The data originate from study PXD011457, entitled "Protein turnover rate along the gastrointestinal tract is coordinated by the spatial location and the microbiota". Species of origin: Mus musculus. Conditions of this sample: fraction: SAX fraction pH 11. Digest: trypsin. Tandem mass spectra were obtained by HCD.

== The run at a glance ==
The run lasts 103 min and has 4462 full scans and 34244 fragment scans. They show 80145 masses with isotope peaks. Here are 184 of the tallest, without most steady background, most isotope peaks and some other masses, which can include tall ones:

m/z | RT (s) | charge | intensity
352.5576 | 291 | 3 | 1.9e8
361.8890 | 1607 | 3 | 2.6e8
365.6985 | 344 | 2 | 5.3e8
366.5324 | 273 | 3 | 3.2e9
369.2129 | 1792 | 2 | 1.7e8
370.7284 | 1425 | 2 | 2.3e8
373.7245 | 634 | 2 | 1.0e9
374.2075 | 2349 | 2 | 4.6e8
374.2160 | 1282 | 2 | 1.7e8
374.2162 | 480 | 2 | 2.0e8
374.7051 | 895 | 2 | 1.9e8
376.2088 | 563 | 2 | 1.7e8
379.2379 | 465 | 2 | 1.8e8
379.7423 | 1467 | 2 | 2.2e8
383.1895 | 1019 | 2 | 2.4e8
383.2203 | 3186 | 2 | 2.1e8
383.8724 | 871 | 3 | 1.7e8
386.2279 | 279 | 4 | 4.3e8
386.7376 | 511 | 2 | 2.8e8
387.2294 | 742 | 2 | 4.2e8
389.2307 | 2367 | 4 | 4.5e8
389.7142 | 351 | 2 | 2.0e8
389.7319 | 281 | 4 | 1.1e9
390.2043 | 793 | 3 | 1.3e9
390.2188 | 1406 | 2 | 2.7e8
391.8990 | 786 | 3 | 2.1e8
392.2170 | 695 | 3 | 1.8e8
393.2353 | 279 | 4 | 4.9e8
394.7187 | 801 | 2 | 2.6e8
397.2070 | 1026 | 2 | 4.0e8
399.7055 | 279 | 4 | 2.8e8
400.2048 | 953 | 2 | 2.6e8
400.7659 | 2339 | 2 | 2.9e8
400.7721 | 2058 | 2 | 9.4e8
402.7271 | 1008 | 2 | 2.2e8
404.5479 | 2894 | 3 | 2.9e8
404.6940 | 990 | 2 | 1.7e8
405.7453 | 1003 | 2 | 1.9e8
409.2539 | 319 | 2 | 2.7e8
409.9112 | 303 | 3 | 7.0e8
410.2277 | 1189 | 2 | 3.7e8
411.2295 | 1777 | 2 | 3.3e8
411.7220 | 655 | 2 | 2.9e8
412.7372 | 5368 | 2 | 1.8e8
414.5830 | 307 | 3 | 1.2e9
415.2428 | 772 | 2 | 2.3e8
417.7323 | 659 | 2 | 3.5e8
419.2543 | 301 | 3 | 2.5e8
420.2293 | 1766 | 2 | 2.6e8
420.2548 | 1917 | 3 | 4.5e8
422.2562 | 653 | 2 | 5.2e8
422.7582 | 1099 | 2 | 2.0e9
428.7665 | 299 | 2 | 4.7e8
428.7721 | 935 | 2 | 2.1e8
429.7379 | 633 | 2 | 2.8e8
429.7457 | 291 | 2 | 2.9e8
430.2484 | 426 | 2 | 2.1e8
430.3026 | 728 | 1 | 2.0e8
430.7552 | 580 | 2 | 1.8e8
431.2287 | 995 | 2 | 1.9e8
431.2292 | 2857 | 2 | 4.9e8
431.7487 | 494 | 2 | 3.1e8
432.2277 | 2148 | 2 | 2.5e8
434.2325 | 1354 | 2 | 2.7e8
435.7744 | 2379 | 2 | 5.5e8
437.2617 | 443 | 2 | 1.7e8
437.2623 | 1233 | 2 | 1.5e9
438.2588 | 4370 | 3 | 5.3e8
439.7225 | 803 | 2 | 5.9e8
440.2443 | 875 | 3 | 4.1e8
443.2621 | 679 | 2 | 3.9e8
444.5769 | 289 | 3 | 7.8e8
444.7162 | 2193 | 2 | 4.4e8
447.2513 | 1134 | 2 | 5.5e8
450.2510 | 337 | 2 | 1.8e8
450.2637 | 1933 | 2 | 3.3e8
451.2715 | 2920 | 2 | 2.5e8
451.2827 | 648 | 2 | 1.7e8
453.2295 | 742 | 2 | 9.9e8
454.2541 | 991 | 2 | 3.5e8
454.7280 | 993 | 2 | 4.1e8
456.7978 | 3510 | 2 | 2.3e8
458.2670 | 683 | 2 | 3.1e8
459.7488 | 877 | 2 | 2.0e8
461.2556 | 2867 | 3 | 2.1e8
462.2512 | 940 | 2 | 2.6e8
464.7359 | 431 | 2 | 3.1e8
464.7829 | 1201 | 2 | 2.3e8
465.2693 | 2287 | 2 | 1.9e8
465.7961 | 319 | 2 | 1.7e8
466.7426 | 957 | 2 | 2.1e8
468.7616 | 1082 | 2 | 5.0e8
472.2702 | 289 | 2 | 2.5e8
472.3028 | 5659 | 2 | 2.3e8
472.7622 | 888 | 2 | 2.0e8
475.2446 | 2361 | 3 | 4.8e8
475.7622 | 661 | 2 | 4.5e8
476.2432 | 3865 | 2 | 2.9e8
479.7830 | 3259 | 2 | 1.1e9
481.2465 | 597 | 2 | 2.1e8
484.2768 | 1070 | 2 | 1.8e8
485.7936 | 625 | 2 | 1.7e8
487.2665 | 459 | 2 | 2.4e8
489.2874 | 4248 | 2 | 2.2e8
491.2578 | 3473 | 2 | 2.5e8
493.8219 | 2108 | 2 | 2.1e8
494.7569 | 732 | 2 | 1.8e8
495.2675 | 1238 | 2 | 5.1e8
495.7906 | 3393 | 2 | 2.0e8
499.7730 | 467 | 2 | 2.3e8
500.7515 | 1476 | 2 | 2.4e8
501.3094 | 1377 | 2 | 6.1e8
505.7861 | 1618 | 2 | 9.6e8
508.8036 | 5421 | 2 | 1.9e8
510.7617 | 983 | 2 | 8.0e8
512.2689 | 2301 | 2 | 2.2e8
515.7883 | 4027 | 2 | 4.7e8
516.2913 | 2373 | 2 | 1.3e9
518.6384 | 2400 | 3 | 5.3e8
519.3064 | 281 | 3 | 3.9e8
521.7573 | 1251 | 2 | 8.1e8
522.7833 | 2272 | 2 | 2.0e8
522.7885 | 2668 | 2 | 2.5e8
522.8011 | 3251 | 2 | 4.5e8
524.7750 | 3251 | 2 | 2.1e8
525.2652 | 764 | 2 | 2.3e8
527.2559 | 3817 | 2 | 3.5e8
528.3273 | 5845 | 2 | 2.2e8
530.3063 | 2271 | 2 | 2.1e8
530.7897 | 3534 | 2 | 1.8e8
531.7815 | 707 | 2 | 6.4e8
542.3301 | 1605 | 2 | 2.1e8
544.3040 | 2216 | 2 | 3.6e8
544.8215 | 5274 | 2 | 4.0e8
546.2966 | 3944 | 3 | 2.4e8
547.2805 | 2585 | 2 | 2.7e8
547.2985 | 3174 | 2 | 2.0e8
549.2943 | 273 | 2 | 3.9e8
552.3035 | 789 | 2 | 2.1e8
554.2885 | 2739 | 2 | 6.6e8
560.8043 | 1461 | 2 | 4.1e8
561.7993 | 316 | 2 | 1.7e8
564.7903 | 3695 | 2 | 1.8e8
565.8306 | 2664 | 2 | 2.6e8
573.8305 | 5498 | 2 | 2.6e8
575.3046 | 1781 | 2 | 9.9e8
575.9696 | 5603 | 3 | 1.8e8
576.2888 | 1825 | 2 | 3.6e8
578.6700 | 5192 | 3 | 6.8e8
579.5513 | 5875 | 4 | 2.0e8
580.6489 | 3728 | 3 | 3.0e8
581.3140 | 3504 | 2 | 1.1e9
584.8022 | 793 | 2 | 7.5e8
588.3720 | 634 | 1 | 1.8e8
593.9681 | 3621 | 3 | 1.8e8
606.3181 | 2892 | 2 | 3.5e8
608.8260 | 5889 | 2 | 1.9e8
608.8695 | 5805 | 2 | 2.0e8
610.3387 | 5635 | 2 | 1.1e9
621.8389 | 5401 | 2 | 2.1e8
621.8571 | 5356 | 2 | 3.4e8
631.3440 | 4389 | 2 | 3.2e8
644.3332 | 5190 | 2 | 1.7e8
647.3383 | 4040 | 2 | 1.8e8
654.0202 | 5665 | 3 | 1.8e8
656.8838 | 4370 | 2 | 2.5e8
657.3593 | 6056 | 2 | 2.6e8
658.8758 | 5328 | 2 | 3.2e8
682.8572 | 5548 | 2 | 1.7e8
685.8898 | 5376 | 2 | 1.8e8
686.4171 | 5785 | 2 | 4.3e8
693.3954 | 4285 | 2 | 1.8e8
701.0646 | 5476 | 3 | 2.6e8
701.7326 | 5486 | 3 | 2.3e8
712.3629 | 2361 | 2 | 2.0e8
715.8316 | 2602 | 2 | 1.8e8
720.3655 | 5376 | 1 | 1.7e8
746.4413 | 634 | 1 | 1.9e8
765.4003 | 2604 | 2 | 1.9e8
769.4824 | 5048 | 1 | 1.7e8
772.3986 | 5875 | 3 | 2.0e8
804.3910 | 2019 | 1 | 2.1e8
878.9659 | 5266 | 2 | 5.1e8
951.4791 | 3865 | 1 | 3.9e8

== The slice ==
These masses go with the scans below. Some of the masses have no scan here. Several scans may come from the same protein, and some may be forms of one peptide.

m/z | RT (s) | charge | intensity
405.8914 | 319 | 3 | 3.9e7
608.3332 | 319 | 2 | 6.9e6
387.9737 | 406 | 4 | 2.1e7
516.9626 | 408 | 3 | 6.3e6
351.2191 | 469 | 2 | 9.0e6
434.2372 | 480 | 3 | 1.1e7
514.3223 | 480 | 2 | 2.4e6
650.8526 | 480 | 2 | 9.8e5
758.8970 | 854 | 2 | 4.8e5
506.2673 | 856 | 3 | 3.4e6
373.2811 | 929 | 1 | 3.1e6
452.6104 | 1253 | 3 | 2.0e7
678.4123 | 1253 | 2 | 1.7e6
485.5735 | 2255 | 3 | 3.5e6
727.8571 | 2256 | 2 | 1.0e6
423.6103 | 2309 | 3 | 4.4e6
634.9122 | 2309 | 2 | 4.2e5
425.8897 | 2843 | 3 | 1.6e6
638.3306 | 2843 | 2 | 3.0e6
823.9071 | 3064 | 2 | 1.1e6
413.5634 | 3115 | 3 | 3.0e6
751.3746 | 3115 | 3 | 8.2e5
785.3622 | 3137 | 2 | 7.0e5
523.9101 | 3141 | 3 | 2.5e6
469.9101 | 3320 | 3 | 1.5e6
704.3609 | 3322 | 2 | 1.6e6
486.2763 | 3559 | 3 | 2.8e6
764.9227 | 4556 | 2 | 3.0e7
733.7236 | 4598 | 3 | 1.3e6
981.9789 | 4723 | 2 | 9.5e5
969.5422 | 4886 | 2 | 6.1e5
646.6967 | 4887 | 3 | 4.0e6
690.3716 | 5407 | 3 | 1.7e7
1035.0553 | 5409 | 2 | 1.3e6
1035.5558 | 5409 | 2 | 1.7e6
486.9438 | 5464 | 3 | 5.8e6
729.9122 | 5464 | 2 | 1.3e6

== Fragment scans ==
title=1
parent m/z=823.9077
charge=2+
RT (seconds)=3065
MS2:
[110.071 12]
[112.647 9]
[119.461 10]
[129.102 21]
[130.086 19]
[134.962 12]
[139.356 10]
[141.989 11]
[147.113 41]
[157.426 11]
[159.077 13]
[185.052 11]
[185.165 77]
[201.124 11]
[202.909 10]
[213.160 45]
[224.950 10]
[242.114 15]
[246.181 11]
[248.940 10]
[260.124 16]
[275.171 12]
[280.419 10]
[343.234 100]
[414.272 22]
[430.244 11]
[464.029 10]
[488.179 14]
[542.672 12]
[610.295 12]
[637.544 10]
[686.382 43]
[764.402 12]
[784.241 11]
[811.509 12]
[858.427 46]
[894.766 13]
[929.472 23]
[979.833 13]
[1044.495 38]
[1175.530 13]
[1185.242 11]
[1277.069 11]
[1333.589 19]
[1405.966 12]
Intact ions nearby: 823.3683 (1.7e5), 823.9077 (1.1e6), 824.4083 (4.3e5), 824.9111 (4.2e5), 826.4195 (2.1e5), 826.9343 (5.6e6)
Top hit: LVTGTMDAGN[Deamidated]GGSAAPVK [very high, 98%]
Source protein: Golgb1 protein (Golgb1, B2RWW2)
What each peak is: 343.234 = y3+; 185.165 = a2+; 858.427 = y10+; 213.160 = b2+; 686.382 = y8+; 147.113 = y1+; 1044.495 = y12+; 929.472 = y11+; 414.272 = y4+; 129.102 = y1-H2O+; 130.086 = y1-NH3+; 260.124 = internal TGT; 242.114 = internal TGT-H2O; 159.077 = internal TG; 1175.530 = y13+; 201.124 = internal VT; 246.181 = y2+

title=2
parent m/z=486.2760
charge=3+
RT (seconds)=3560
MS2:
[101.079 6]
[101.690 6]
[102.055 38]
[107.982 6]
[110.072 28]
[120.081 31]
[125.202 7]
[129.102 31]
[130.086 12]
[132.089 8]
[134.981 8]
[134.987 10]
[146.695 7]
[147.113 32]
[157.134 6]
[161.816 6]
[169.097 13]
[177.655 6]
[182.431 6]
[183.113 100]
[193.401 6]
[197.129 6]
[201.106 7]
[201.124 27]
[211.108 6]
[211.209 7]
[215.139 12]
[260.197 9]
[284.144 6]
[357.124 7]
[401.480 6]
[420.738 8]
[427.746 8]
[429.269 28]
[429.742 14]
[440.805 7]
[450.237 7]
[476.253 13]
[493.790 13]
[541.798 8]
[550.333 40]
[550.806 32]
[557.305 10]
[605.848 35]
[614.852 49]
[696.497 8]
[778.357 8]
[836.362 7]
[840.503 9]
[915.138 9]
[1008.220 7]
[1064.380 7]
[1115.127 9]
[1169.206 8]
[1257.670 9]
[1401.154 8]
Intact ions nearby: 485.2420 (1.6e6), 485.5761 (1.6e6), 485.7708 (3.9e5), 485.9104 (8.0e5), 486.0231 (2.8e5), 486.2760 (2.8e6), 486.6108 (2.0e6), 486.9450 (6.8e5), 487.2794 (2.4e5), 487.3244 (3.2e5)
Top hit: EVELEGIRRDLK [very high, 99%]
Source protein: Golgb1 protein (Golgb1, B2RWW2)
What each peak is: 614.852 = y10++; 550.333 = y9++; 102.055 = a1+; 605.848 = y10-H2O++; 147.113 = y1+; 129.102 = y1-H2O+; 429.269 = y7++; 201.124 = a2+; 493.790 = y8++; 130.086 = y1-NH3+; 260.197 = y2+; 840.503 = y7-NH3+; 541.798 = b9++; 211.108 = b2-H2O+

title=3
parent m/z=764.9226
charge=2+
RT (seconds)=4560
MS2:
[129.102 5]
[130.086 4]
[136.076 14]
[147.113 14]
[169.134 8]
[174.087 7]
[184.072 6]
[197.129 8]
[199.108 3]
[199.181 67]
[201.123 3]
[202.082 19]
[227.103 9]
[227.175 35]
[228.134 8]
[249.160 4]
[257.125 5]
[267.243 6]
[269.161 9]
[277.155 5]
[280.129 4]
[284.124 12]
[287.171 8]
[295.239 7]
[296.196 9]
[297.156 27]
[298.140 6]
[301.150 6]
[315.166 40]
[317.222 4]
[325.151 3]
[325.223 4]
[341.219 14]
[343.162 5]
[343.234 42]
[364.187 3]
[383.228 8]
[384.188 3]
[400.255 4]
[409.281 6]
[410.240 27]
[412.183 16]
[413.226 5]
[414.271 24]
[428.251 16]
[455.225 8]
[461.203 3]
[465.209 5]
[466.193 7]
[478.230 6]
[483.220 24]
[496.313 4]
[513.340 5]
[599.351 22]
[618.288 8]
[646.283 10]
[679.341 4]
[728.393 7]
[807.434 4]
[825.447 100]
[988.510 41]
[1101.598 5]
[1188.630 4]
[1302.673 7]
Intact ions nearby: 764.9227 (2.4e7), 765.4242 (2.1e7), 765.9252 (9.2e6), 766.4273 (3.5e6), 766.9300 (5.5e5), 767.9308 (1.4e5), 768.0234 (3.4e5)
Top hit: LINSLYPEGQAPVK [very high, 99%]
Source protein: Transgelin-2 (Tagln2, Q9WVA4)
What each peak is: 825.447 = y8+; 199.181 = a2+; 343.234 = y3+; 988.510 = y9+; 315.166 = internal INS; 227.175 = b2+; 410.240 = b4-H2O+; 297.156 = internal QAP; 414.271 = y4+; 483.220 = internal PEGQA; 599.351 = y6+; 202.082 = internal NS; 428.251 = b4+; 412.183 = internal PEGQ; 136.076 = imm Y; 341.219 = b3+; 147.113 = y1+; 284.124 = internal PEG; 227.103 = internal PE; 169.134 = internal PV-CO; 228.134 = internal IN; 197.129 = internal PV; 728.393 = y7+; 1302.673 = y12+; 174.087 = internal NS-CO; 184.072 = internal NS-H2O; 478.230 = internal NSLY; 277.155 = internal LY; 1101.598 = y10+; 129.102 = y1-H2O+; 257.125 = internal GQA; 413.226 = y8++; 807.434 = y8-H2O+; 325.223 = y3-H2O+; 1188.630 = y11+; 249.160 = internal LY-CO; 130.086 = y1-NH3+; 400.255 = a4+; 201.123 = internal SL; 364.187 = internal SLY; 199.108 = internal PE-CO

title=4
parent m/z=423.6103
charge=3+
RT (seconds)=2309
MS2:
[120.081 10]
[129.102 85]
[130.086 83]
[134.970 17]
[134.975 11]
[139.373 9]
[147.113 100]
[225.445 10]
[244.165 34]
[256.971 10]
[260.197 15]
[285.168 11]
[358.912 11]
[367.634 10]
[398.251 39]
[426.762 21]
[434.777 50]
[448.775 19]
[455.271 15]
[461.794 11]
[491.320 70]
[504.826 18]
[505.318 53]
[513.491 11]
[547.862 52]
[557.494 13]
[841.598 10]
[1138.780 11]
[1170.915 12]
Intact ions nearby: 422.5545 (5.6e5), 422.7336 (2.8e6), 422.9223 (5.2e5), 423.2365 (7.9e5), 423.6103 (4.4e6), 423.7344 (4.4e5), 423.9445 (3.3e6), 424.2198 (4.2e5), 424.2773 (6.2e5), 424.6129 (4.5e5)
Top hit: QRVAIARTILK [very high, 99%]
Source protein: ATP-binding cassette sub-family B member 6 (Abcb6, Q9DC29)
What each peak is: 147.113 = y1+; 129.102 = y1-H2O+; 130.086 = y1-NH3+; 505.318 = b9++; 398.251 = b7++; 448.775 = b8++; 455.271 = b4+; 260.197 = y2+; 285.168 = b2+

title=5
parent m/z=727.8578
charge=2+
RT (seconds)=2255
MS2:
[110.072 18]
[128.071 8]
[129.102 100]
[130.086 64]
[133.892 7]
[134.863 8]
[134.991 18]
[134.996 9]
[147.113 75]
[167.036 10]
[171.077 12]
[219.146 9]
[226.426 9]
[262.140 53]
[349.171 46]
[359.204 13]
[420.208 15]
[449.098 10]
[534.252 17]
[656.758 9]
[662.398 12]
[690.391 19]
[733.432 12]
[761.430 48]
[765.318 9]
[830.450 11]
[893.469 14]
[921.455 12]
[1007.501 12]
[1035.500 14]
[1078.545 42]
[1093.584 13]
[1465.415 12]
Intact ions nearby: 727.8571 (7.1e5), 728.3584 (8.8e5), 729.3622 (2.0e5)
Top hit: TTRFALAC[Carbamidomethyl]NASDK [very high, 99%]
Source protein: Replication factor C subunit 2 (Rfc2, Q9WUK4)
What each peak is: 129.102 = y1-H2O+; 147.113 = y1+; 130.086 = y1-NH3+; 262.140 = y2+; 761.430 = b7+; 349.171 = y3+; 690.391 = b6+; 534.252 = y5+; 420.208 = y4+; 1035.500 = b9+; 893.469 = a8+; 359.204 = b3+; 1007.501 = a9+; 733.432 = a7+; 662.398 = a6+; 921.455 = b8+; 765.318 = y7+

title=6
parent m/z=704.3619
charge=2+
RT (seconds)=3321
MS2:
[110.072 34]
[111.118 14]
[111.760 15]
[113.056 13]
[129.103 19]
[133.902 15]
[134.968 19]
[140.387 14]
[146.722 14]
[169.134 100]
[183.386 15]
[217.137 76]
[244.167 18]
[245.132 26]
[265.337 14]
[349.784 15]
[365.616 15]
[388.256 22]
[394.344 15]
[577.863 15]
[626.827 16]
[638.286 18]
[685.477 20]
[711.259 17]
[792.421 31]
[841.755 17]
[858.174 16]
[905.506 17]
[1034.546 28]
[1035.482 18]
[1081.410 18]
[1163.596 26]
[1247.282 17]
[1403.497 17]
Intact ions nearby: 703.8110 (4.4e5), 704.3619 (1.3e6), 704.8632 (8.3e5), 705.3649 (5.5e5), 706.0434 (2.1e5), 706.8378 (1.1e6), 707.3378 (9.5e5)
Top hit: LMEELESVRSSK [high, 90%]
Source protein: Golgb1 protein (Golgb1, B2RWW2)
What each peak is: 217.137 = a2+; 792.421 = y7+; 1034.546 = y9+; 245.132 = b2+; 1163.596 = y10+; 129.103 = y1-H2O+; 905.506 = y8+

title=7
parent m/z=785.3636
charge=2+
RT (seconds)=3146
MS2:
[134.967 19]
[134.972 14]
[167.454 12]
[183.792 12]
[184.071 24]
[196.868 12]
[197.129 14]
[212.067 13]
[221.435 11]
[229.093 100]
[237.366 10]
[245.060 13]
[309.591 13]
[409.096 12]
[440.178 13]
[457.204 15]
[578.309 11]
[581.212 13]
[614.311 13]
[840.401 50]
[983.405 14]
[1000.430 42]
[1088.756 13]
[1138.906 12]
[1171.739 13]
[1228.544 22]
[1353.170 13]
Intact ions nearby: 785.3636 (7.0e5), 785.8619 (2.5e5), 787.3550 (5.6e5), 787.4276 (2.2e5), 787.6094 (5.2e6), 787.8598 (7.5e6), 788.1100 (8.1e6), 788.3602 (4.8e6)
Top hit: NNIDIC[Carbamidomethyl]PEC[Carbamidomethyl]GHLK [very high, 99%]
Source protein: Large ribosomal subunit protein bL32m (Mrpl32, Q9DCI9)
What each peak is: 229.093 = b2+; 840.401 = y7+; 1000.430 = y8+; 1228.544 = y10+; 457.204 = b4+; 983.405 = y8-NH3+; 440.178 = b4-NH3+; 614.311 = y5+; 212.067 = b2-NH3+; 581.212 = internal PEC[Carbamidomethyl]GH

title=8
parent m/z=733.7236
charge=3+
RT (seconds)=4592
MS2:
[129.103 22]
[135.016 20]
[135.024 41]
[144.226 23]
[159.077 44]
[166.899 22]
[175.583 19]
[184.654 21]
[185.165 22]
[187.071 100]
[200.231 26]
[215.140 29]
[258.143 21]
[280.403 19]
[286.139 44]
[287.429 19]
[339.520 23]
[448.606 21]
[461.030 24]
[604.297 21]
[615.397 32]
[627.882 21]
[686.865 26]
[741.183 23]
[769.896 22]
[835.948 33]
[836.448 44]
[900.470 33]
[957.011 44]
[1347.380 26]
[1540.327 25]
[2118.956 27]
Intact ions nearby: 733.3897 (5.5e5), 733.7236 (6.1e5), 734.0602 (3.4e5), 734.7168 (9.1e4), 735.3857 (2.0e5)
Top hit: DAVLELNASNDRGIDVVRNK selected as M+1 [high, 90%]
Source protein: Replication factor C subunit 2 (Rfc2, Q9WUK4)
What each peak is: 187.071 = b2+; 957.011 = y17++; 286.139 = b3+; 836.448 = y15++ M+1; 159.077 = a2+; 900.470 = y16++; 835.948 = y15++; 615.397 = y5+; 686.865 = y12++; 129.103 = y1-H2O+; 258.143 = a3+

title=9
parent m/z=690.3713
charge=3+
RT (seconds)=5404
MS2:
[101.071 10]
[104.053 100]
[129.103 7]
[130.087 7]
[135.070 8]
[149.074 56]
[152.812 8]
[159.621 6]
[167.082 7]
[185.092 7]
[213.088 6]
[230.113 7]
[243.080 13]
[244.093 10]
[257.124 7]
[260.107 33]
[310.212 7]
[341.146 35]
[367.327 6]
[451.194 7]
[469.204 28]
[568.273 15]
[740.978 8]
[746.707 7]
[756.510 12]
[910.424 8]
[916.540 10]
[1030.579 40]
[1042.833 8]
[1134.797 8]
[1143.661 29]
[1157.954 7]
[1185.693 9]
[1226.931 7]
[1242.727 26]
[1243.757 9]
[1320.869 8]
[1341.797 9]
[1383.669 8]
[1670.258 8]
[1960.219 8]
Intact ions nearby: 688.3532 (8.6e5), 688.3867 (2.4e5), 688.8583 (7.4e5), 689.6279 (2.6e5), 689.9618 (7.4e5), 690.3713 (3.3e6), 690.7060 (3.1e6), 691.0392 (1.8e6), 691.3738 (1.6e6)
Top hit: MQPDQQVVINC[Carbamidomethyl]AIIRGVK [high, 90%]
Source protein: Vasodilator-stimulated phosphoprotein (Vasp, P70460)
What each peak is: 104.053 = imm M; 1030.579 = y9+; 341.146 = internal QPD; 260.107 = b2+; 1143.661 = y10+; 469.204 = internal QPDQ; 1242.727 = y11+; 568.273 = internal PDQQV; 243.080 = b2-NH3+; 756.510 = y7+; 244.093 = internal DQ; 101.071 = imm Q; 916.540 = y8+; 1341.797 = y12+; 185.092 = internal PD-CO; 257.124 = internal QQ; 129.103 = y1-H2O+; 130.087 = y1-NH3+; 213.088 = internal PD

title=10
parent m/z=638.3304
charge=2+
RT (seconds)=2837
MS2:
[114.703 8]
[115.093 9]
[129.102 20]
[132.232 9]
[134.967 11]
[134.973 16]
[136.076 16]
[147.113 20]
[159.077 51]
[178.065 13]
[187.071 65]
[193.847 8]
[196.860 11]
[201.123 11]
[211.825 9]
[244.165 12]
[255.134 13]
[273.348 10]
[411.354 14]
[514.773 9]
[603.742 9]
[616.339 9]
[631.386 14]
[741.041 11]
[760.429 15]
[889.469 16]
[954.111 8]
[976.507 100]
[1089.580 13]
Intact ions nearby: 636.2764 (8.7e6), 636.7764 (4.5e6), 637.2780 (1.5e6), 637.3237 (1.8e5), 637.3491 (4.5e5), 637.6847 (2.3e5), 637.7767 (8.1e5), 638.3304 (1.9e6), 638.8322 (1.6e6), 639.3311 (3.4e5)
Top hit: DALSEETRNLK [very high, 99%]
Source protein: Golgb1 protein (Golgb1, B2RWW2)
What each peak is: 976.507 = y8+; 187.071 = b2+; 159.077 = a2+; 147.113 = y1+; 129.102 = y1-H2O+; 889.469 = y7+; 760.429 = y6+; 631.386 = y5+; 1089.580 = y9+; 201.123 = internal LS

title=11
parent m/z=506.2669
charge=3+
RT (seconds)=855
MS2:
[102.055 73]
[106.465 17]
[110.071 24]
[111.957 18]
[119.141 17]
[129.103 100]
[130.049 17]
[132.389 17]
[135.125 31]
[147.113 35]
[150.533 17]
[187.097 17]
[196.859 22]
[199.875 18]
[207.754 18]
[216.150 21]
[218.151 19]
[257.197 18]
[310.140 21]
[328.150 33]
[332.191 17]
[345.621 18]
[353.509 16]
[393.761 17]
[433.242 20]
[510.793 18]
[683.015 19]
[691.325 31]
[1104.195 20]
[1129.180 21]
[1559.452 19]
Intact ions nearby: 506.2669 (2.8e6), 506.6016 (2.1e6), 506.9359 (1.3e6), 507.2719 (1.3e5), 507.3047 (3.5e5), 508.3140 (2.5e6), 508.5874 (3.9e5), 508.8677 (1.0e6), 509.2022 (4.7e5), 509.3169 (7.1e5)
Top hit: KKPTELEEETNAK [very high, 99%]
Source protein: Golgb1 protein (Golgb1, B2RWW2)
What each peak is: 129.103 = b2++; 102.055 = imm E; 147.113 = y1+; 328.150 = internal PTE; 691.325 = y6+; 310.140 = internal PTE-H2O; 433.242 = y4+; 218.151 = y2+; 257.197 = b2+; 332.191 = y3+

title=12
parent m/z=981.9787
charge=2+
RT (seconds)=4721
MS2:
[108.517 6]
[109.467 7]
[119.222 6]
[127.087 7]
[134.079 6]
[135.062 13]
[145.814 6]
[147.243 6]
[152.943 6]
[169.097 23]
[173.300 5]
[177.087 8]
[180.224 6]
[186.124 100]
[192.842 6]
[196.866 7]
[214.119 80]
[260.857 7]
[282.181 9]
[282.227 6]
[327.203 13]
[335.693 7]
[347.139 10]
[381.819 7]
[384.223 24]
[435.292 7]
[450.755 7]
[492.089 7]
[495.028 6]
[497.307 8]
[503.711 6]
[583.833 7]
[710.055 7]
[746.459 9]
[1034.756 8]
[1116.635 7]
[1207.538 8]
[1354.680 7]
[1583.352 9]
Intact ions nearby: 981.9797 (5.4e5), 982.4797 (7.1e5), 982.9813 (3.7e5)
Top hit: NVIGLQMGTNRGASQAGMTG [high, 90%]
Source protein: Transgelin-2 (Tagln2, Q9WVA4)
What each peak is: 186.124 = a2+; 214.119 = b2+; 384.223 = b4+; 327.203 = b3+; 347.139 = y4-H2O+; 1207.538 = y13+; 177.087 = y2+; 497.307 = b5+

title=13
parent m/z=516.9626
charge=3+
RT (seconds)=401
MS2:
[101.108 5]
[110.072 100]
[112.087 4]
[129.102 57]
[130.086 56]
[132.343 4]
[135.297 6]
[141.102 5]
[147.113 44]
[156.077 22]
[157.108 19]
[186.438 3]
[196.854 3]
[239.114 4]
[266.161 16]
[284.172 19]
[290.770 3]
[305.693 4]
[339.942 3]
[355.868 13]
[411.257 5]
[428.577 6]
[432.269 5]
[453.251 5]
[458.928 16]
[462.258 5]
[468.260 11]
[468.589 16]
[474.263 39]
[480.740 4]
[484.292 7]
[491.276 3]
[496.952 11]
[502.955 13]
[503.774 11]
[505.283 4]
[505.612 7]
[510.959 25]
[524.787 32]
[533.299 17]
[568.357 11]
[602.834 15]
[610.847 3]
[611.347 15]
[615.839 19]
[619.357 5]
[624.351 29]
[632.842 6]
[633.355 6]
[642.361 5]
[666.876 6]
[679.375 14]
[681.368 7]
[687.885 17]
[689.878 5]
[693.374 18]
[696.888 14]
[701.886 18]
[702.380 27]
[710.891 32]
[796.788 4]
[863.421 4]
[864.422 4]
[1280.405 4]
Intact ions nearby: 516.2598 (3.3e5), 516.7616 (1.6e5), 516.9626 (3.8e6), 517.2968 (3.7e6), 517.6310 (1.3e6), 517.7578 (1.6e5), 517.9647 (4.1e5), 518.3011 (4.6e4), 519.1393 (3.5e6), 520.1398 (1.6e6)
Top hit: RPTVRPRSDVTHK [very high, 99%]
Source protein: NADH dehydrogenase [ubiquinone] iron-sulfur protein 3, mitochondrial (Ndufs3, Q9DCT2)
What each peak is: 110.072 = imm H; 129.102 = y1-H2O+; 130.086 = y1-NH3+; 147.113 = y1+; 524.787 = b9-NH3++; 624.351 = b11-H2O++; 510.959 = p-H2O+++; 284.172 = y2+; 701.886 = b12++; 693.374 = b12-NH3++; 687.885 = y12-H2O++; 533.299 = b9++; 266.161 = y2-H2O+; 696.888 = y12++; 484.292 = y4+; 633.355 = b11++; 432.269 = b7++; 101.108 = imm K; 112.087 = imm R-NH3; 239.114 = internal TH; 305.693 = b5++

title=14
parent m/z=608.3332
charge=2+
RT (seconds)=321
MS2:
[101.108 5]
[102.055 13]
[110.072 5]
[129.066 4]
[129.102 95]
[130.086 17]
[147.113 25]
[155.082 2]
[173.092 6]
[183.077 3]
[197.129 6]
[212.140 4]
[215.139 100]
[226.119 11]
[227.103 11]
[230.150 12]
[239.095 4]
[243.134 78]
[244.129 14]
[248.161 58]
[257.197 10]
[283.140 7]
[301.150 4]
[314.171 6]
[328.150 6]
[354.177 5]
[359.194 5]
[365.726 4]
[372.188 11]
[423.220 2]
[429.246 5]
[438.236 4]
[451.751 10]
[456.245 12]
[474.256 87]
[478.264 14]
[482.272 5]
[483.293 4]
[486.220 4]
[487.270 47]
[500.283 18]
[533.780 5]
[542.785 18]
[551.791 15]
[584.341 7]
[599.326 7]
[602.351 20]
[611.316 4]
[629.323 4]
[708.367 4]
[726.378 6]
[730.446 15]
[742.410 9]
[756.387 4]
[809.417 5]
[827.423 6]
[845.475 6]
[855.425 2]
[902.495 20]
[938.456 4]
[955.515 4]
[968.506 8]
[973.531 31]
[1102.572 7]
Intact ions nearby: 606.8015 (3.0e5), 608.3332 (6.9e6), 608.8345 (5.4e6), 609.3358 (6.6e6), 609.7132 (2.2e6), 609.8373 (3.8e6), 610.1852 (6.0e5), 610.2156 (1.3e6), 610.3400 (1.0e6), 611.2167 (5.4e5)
Top hit: LEAGDKKPETK [very high, 99%]
Source protein: NADH dehydrogenase [ubiquinone] iron-sulfur protein 3, mitochondrial (Ndufs3, Q9DCT2)
What each peak is: 215.139 = a2+; 129.102 = y1-H2O+; 474.256 = y4+; 243.134 = b2+; 248.161 = y2+; 487.270 = y9++; 973.531 = y9+; 147.113 = y1+; 902.495 = y8+; 602.351 = y5+; 542.785 = y10-H2O++; 130.086 = y1-NH3+; 551.791 = y10++; 730.446 = y6+; 478.264 = y9-H2O++; 244.129 = internal DK; 102.055 = imm E; 456.245 = y4-H2O+; 230.150 = y2-H2O+; 227.103 = internal PE; 372.188 = internal AGDK; 451.751 = y8++; 257.197 = internal KK; 742.410 = b7+; 968.506 = b9+; 1102.572 = y10+; 599.326 = p-H2O++; 584.341 = y5-H2O+; 845.475 = y7+; 328.150 = internal PET; 314.171 = b3+; 359.194 = y3-H2O+; 429.246 = internal GDKK; 101.108 = imm K; 129.066 = internal AG; 486.220 = b5+; 955.515 = y9-H2O+; 365.726 = y6++; 301.150 = internal GDK; 483.293 = internal KKPE

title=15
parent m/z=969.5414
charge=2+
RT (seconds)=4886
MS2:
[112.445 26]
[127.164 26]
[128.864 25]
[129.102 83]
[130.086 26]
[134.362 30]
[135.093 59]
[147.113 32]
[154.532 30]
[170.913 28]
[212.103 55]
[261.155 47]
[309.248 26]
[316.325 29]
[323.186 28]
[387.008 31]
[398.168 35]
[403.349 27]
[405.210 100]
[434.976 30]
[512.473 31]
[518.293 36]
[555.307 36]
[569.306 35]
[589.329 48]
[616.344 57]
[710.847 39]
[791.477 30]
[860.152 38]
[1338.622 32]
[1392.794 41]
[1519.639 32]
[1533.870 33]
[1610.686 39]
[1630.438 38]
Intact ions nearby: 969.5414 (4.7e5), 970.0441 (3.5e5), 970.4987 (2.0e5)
Top hit: ELQRQASPNIVIALSGNK [high, 90%]
Source protein: Ras-related protein Rab-5A (Rab5a, Q9CQD1)
What each peak is: 405.210 = y4+; 129.102 = y1-H2O+; 589.329 = y6+; 261.155 = y2+; 518.293 = y5+; 569.306 = b10++; 1533.870 = b14+; 147.113 = y1+; 130.086 = y1-NH3+

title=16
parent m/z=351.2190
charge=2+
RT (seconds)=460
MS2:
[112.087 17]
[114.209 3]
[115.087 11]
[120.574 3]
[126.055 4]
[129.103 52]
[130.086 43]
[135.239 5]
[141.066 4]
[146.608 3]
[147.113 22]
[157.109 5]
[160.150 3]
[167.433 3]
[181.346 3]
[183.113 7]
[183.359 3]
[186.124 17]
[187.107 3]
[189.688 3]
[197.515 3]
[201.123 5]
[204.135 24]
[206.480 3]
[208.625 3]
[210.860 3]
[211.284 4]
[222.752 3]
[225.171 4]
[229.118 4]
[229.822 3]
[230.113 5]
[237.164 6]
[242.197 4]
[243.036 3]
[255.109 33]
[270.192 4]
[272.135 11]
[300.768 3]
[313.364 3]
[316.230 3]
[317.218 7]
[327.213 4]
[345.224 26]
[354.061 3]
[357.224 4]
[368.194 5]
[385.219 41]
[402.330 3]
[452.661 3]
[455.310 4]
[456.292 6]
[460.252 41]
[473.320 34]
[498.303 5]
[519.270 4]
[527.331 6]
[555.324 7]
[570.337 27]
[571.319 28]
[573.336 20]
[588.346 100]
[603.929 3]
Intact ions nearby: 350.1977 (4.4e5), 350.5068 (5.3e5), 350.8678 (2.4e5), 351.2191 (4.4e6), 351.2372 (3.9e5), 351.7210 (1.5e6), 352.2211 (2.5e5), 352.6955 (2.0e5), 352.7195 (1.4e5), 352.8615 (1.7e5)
Top hit: KLGAQGK [very low, 35%]; or KGLAQGK [very low, 5%]
Different peptides fit this precursor.
Source protein: Suppressor of cytokine signaling 2 (Socs2, F6RVG2), if the peptide is right
What each peak is for the first candidate: 129.103 = y1-H2O+; 130.086 = y1-NH3+; 460.252 = y5+; 385.219 = y4-H2O+; 204.135 = y2+; 147.113 = y1+; 573.336 = y6+; 186.124 = y2-H2O+; 555.324 = b6+; 527.331 = a6+; 498.303 = b5+; 187.107 = y2-NH3+

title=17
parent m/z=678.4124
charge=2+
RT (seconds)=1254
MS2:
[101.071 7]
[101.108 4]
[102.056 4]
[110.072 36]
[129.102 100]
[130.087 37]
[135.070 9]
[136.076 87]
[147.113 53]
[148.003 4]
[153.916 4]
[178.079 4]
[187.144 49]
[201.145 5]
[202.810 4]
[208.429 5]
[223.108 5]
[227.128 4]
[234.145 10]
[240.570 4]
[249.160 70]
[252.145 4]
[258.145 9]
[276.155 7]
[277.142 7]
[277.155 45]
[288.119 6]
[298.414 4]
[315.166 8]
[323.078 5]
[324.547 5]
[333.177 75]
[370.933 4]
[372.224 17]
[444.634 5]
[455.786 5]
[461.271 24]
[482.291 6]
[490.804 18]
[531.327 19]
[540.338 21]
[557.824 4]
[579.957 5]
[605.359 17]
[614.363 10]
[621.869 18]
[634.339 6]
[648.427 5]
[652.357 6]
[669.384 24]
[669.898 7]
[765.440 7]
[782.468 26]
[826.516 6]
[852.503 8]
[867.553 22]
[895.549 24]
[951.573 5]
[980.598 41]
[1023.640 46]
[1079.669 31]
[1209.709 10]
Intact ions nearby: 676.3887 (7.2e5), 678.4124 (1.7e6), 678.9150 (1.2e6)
Top hit: IYVHRLIKGEK [very high, 99%]
Source protein: Succinyl-CoA:3-ketoacid coenzyme A transferase 1, mitochondrial (Oxct1, Q9D0K2)
What each peak is: 129.102 = y1-H2O+; 136.076 = imm Y; 333.177 = y3+; 249.160 = a2+; 147.113 = y1+; 1023.640 = b8+; 277.155 = b2+; 980.598 = y8+; 130.087 = y1-NH3+; 110.072 = imm H; 1079.669 = y9+; 782.468 = b6+; 461.271 = y4+; 895.549 = b7+; 669.384 = b5+; 867.553 = a7+; 540.338 = y9++; 531.327 = y9-H2O++; 621.869 = y10++; 490.804 = y8++; 605.359 = b10++; 1209.709 = b10+; 258.145 = y2-H2O+; 315.166 = y3-H2O+; 669.898 = p-NH3++; 276.155 = y2+; 765.440 = b6-NH3+; 826.516 = y7-NH3+; 652.357 = b5-NH3+; 482.291 = y8-NH3++; 102.056 = imm E; 101.108 = imm K

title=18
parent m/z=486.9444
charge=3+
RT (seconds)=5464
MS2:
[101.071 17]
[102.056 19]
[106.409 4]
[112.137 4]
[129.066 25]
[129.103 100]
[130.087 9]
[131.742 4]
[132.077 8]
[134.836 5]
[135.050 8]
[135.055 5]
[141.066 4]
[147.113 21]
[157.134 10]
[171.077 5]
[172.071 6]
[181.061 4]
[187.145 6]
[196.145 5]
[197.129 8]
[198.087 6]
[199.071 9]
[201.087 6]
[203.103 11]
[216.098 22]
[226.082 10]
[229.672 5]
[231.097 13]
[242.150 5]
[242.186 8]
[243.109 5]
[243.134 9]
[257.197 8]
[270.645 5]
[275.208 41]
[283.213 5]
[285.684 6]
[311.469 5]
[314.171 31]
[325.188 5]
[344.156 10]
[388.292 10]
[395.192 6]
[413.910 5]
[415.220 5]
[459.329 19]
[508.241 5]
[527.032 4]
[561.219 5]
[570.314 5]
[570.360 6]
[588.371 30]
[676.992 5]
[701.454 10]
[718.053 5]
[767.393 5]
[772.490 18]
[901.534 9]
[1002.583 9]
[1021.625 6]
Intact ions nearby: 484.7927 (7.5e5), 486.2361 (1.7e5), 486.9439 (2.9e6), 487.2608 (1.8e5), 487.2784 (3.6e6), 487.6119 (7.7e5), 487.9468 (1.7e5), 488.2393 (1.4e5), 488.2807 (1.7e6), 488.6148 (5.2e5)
Top hit: TNQLTEALEAIKK [very high, 99%]
Source protein: Golgb1 protein (Golgb1, B2RWW2)
What each peak is: 129.103 = y1-H2O+; 275.208 = y2+; 314.171 = internal EAL; 588.371 = y5+; 216.098 = b2+; 147.113 = y1+; 102.056 = imm E; 459.329 = y4+; 772.490 = y7+; 101.071 = imm Q; 701.454 = y6+; 388.292 = y3+; 344.156 = b3+; 130.087 = y1-NH3+; 901.534 = y8+; 199.071 = b2-NH3+; 1002.583 = y9+; 257.197 = y2-H2O+; 570.360 = y5-H2O+; 285.684 = y5-H2O++; 198.087 = b2-H2O+; 415.220 = internal LTEA

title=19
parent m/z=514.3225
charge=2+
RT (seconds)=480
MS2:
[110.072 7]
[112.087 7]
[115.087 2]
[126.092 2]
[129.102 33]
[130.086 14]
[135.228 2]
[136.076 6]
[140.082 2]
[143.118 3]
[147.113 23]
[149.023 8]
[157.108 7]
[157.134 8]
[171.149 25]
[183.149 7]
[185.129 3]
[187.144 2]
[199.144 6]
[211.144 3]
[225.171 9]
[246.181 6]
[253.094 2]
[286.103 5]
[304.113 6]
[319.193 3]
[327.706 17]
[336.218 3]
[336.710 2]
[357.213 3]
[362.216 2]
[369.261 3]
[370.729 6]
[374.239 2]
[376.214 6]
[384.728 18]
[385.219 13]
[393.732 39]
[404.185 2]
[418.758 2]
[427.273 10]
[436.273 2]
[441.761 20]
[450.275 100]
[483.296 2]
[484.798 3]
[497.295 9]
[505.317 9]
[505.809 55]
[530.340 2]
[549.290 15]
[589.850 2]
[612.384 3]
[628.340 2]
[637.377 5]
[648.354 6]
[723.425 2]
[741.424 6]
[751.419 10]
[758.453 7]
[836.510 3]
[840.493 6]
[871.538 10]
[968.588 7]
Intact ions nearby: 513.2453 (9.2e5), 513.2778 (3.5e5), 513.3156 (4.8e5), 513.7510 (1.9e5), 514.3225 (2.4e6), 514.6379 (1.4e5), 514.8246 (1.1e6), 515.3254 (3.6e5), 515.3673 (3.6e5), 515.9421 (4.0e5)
Top hit: RIVERNIK [very high, 99%]
Source protein: Large ribosomal subunit protein bL32m (Mrpl32, Q9DCI9)
What each peak is: 505.809 = p-NH3++; 129.102 = y1-H2O+; 147.113 = y1+; 384.728 = b6++; 327.706 = b5++; 130.086 = y1-NH3+; 385.219 = internal VER; 751.419 = b6-NH3+; 871.538 = y7+; 505.317 = p-H2O++; 758.453 = y6+; 112.087 = imm R-NH3; 741.424 = y6-NH3+; 376.214 = b6-NH3++; 637.377 = b5-NH3+; 369.261 = b3+; 357.213 = y3-NH3+; 319.193 = b5-NH3++; 530.340 = y4+; 436.273 = y7++; 374.239 = y3+

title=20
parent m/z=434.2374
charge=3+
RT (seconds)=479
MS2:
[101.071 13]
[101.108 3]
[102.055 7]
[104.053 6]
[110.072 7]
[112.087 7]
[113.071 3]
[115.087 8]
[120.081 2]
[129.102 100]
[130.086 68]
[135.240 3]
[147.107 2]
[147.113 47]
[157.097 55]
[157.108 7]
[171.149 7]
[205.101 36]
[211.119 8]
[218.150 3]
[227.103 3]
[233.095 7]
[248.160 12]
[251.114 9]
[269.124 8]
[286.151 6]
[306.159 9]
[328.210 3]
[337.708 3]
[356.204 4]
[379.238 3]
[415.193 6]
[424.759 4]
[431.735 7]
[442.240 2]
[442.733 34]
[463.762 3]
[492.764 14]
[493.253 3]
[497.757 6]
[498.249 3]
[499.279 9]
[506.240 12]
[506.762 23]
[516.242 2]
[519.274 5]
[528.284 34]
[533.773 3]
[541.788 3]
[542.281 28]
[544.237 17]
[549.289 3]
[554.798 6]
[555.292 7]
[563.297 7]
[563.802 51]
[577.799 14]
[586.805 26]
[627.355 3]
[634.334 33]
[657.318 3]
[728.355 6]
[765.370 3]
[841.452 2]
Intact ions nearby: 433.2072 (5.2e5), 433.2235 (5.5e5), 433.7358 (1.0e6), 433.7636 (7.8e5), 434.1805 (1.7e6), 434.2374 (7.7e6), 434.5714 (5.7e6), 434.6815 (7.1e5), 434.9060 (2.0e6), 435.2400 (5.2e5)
Top hit: EREEIARQAAK [very high, 98%]
Source protein: Nuclear receptor coactivator 5 (Ncoa5, Q91W39)
What each peak is: 129.102 = y1-H2O+; 130.086 = y1-NH3+; 147.113 = y1+; 442.733 = b7++; 542.281 = b9++; 506.762 = b8++; 544.237 = b4+; 577.799 = b10++; 101.071 = imm Q; 499.279 = y9-H2O++; 269.124 = b2-NH3+; 112.087 = imm R-NH3; 102.055 = a1+; 728.355 = b6+; 415.193 = b3+; 497.757 = b8-H2O++; 286.151 = b2+; 356.204 = internal ARQ; 498.249 = b8-NH3++; 379.238 = y7++; 218.150 = y2+; 657.318 = b5+; 101.108 = imm K; 627.355 = y6-NH3+; 516.242 = a4+

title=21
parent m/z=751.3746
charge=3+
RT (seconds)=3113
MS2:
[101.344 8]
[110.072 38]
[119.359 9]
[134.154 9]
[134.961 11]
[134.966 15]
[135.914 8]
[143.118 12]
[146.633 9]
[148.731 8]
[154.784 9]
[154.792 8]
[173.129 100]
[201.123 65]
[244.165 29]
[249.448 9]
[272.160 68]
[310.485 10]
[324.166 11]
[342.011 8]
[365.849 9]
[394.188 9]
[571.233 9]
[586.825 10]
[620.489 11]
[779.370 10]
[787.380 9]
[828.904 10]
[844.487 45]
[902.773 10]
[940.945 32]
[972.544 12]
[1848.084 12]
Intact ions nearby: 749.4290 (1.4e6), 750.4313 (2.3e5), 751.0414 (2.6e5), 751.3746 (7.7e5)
Top hit: SLAVSHVC[Carbamidomethyl]QC[Carbamidomethyl]HQGELERLK selected as M+1 [high, 90%]
Source protein: Golgb1 protein (Golgb1, B2RWW2)
What each peak is: 173.129 = a2+; 272.160 = b3+; 201.123 = b2+; 844.487 = y7+; 110.072 = imm H; 940.945 = y15++; 244.165 = a3+; 972.544 = y8+; 324.166 = internal VSH; 828.904 = y13++; 779.370 = y12++

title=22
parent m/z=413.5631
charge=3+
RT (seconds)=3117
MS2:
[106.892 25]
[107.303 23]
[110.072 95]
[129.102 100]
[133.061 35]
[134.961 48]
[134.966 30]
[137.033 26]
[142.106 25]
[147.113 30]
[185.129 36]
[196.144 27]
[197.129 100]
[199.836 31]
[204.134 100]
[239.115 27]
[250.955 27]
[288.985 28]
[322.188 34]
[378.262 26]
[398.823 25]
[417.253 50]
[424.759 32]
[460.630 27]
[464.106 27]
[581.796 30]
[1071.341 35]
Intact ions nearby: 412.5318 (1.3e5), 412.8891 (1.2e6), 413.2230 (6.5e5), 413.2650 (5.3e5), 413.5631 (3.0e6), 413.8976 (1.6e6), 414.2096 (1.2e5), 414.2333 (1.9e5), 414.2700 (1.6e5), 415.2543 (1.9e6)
Top hit: none found

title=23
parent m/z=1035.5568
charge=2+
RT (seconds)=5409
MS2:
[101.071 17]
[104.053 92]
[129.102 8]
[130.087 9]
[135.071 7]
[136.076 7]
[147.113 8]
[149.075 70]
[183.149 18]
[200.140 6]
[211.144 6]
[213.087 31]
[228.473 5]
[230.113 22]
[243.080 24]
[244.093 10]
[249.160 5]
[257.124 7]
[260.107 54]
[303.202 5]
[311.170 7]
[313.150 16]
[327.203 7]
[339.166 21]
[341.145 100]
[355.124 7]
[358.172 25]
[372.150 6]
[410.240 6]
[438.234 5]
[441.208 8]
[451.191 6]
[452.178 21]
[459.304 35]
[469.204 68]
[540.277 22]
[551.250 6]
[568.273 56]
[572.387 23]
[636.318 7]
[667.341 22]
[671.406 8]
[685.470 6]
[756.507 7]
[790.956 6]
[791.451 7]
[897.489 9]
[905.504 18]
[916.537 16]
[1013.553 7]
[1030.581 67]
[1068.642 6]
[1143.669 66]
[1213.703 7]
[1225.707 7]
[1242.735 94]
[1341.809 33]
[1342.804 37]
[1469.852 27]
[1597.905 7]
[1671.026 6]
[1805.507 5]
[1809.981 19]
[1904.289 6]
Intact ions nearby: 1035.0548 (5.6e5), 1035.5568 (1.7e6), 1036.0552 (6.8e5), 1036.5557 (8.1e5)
Top hit: MQPDQQVVINC[Carbamidomethyl]AIIRGVK selected as M+1 [very high, 99%]
Source protein: Vasodilator-stimulated phosphoprotein (Vasp, P70460)
What each peak is: 341.145 = internal QPD; 1242.735 = y11+; 104.053 = imm M; 469.204 = internal QPDQ; 1030.581 = y9+; 1143.669 = y10+; 568.273 = internal PDQQV; 260.107 = b2+; 1342.804 = y12+ M+1; 459.304 = y4+; 1341.809 = y12+; 213.087 = internal PD; 1469.852 = y13+; 243.080 = b2-NH3+; 572.387 = y5+; 667.341 = internal PDQQVV; 1809.981 = y16+; 905.504 = y16++; 101.071 = imm Q; 916.537 = y8+; 244.093 = internal DQ; 130.087 = y1-NH3+; 129.102 = y1-H2O+; 147.113 = y1+; 671.406 = y12++; 1597.905 = y14+; 1225.707 = y11-NH3+; 791.451 = y14-NH3++ M+1; 1013.553 = y9-NH3+; 257.124 = internal QQ; 756.507 = y7+; 327.203 = internal QVV; 790.956 = y14-NH3++; 685.470 = y6+; 372.150 = internal DQQ; 303.202 = y3+

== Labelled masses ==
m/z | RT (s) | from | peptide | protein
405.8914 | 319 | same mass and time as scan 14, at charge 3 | LEAGDKKPETK | Ndufs3
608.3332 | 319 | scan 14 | LEAGDKKPETK | Ndufs3
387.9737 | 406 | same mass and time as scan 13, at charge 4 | RPTVRPRSDVTHK | Ndufs3
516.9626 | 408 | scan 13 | RPTVRPRSDVTHK | Ndufs3
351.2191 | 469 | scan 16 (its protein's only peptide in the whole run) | KLGAQGK (only a guess) | Socs2, if the peptide is right (rests on one peptide)
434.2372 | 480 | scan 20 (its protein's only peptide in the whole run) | EREEIARQAAK | Ncoa5 (rests on one peptide)
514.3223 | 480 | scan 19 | RIVERNIK | Mrpl32
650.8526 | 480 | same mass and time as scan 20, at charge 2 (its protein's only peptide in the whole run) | EREEIARQAAK | Ncoa5 (rests on one peptide)
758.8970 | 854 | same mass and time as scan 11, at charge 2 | KKPTELEEETNAK | Golgb1
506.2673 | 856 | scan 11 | KKPTELEEETNAK | Golgb1
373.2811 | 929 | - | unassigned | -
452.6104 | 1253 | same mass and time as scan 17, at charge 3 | IYVHRLIKGEK | Oxct1
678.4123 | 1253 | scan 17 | IYVHRLIKGEK | Oxct1
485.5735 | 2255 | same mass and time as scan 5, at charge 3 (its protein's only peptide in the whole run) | TTRFALAC[Carbamidomethyl]NASDK | Rfc2 (rests on one peptide)
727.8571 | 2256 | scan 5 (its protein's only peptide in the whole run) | TTRFALAC[Carbamidomethyl]NASDK | Rfc2 (rests on one peptide)
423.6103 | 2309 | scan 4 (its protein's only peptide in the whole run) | QRVAIARTILK | Abcb6 (rests on one peptide)
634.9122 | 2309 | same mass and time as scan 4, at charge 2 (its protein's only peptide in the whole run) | QRVAIARTILK | Abcb6 (rests on one peptide)
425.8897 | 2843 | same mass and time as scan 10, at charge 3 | DALSEETRNLK | Golgb1
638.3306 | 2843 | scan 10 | DALSEETRNLK | Golgb1
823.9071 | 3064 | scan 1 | LVTGTMDAGN[Deamidated]GGSAAPVK | Golgb1
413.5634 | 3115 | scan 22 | unassigned | -
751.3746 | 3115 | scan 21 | SLAVSHVC[Carbamidomethyl]QC[Carbamidomethyl]HQGELERLK selected as M+1 | Golgb1
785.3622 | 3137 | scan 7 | NNIDIC[Carbamidomethyl]PEC[Carbamidomethyl]GHLK | Mrpl32
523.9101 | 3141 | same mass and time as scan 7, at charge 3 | NNIDIC[Carbamidomethyl]PEC[Carbamidomethyl]GHLK | Mrpl32
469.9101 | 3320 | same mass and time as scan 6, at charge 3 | LMEELESVRSSK | Golgb1
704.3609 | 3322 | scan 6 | LMEELESVRSSK | Golgb1
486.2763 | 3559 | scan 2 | EVELEGIRRDLK | Golgb1
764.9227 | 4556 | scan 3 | LINSLYPEGQAPVK | Tagln2
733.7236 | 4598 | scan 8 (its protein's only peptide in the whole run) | DAVLELNASNDRGIDVVRNK selected as M+1 | Rfc2 (rests on one peptide)
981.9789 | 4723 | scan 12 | NVIGLQMGTNRGASQAGMTG | Tagln2
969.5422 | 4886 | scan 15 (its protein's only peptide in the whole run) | ELQRQASPNIVIALSGNK | Rab5a (rests on one peptide)
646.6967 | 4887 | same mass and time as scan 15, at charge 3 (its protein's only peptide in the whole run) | ELQRQASPNIVIALSGNK | Rab5a (rests on one peptide)
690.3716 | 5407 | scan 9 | MQPDQQVVINC[Carbamidomethyl]AIIRGVK | Vasp
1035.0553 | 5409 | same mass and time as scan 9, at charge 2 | MQPDQQVVINC[Carbamidomethyl]AIIRGVK | Vasp
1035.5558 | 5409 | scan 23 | MQPDQQVVINC[Carbamidomethyl]AIIRGVK selected as M+1 | Vasp
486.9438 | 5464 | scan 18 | TNQLTEALEAIKK | Golgb1
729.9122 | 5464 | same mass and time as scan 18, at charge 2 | TNQLTEALEAIKK | Golgb1

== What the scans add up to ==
- Scans 1, 2, 6, 10, 11, 18 and 21: 7 peptides of Golgb1 protein (Golgb1, B2RWW2). These scans cover residues 673-691, 1064-1075, 1119-1136, 1455-1467, 1575-1586, 1738-1748 and 2426-2438 of its 3238 residues.
- Scans 3 and 12: 2 peptides of Transgelin-2 (Tagln2, Q9WVA4). These scans cover residues 65-78 and 172-191 of its 199 residues.
- Scans 5 and 8: 2 peptides of Replication factor C subunit 2 (Rfc2, Q9WUK4). These scans cover residues 95-114 and 159-171 of its 349 residues.
- Scans 7 and 19: 2 peptides of Large ribosomal subunit protein bL32m (Mrpl32, Q9DCI9). These scans cover residues 104-116 and 172-179 of its 187 residues.
- Scans 13 and 14: 2 peptides of NADH dehydrogenase [ubiquinone] iron-sulfur protein 3, mitochondrial (Ndufs3, Q9DCT2). These scans cover residues 43-55 and 253-263 of its 263 residues.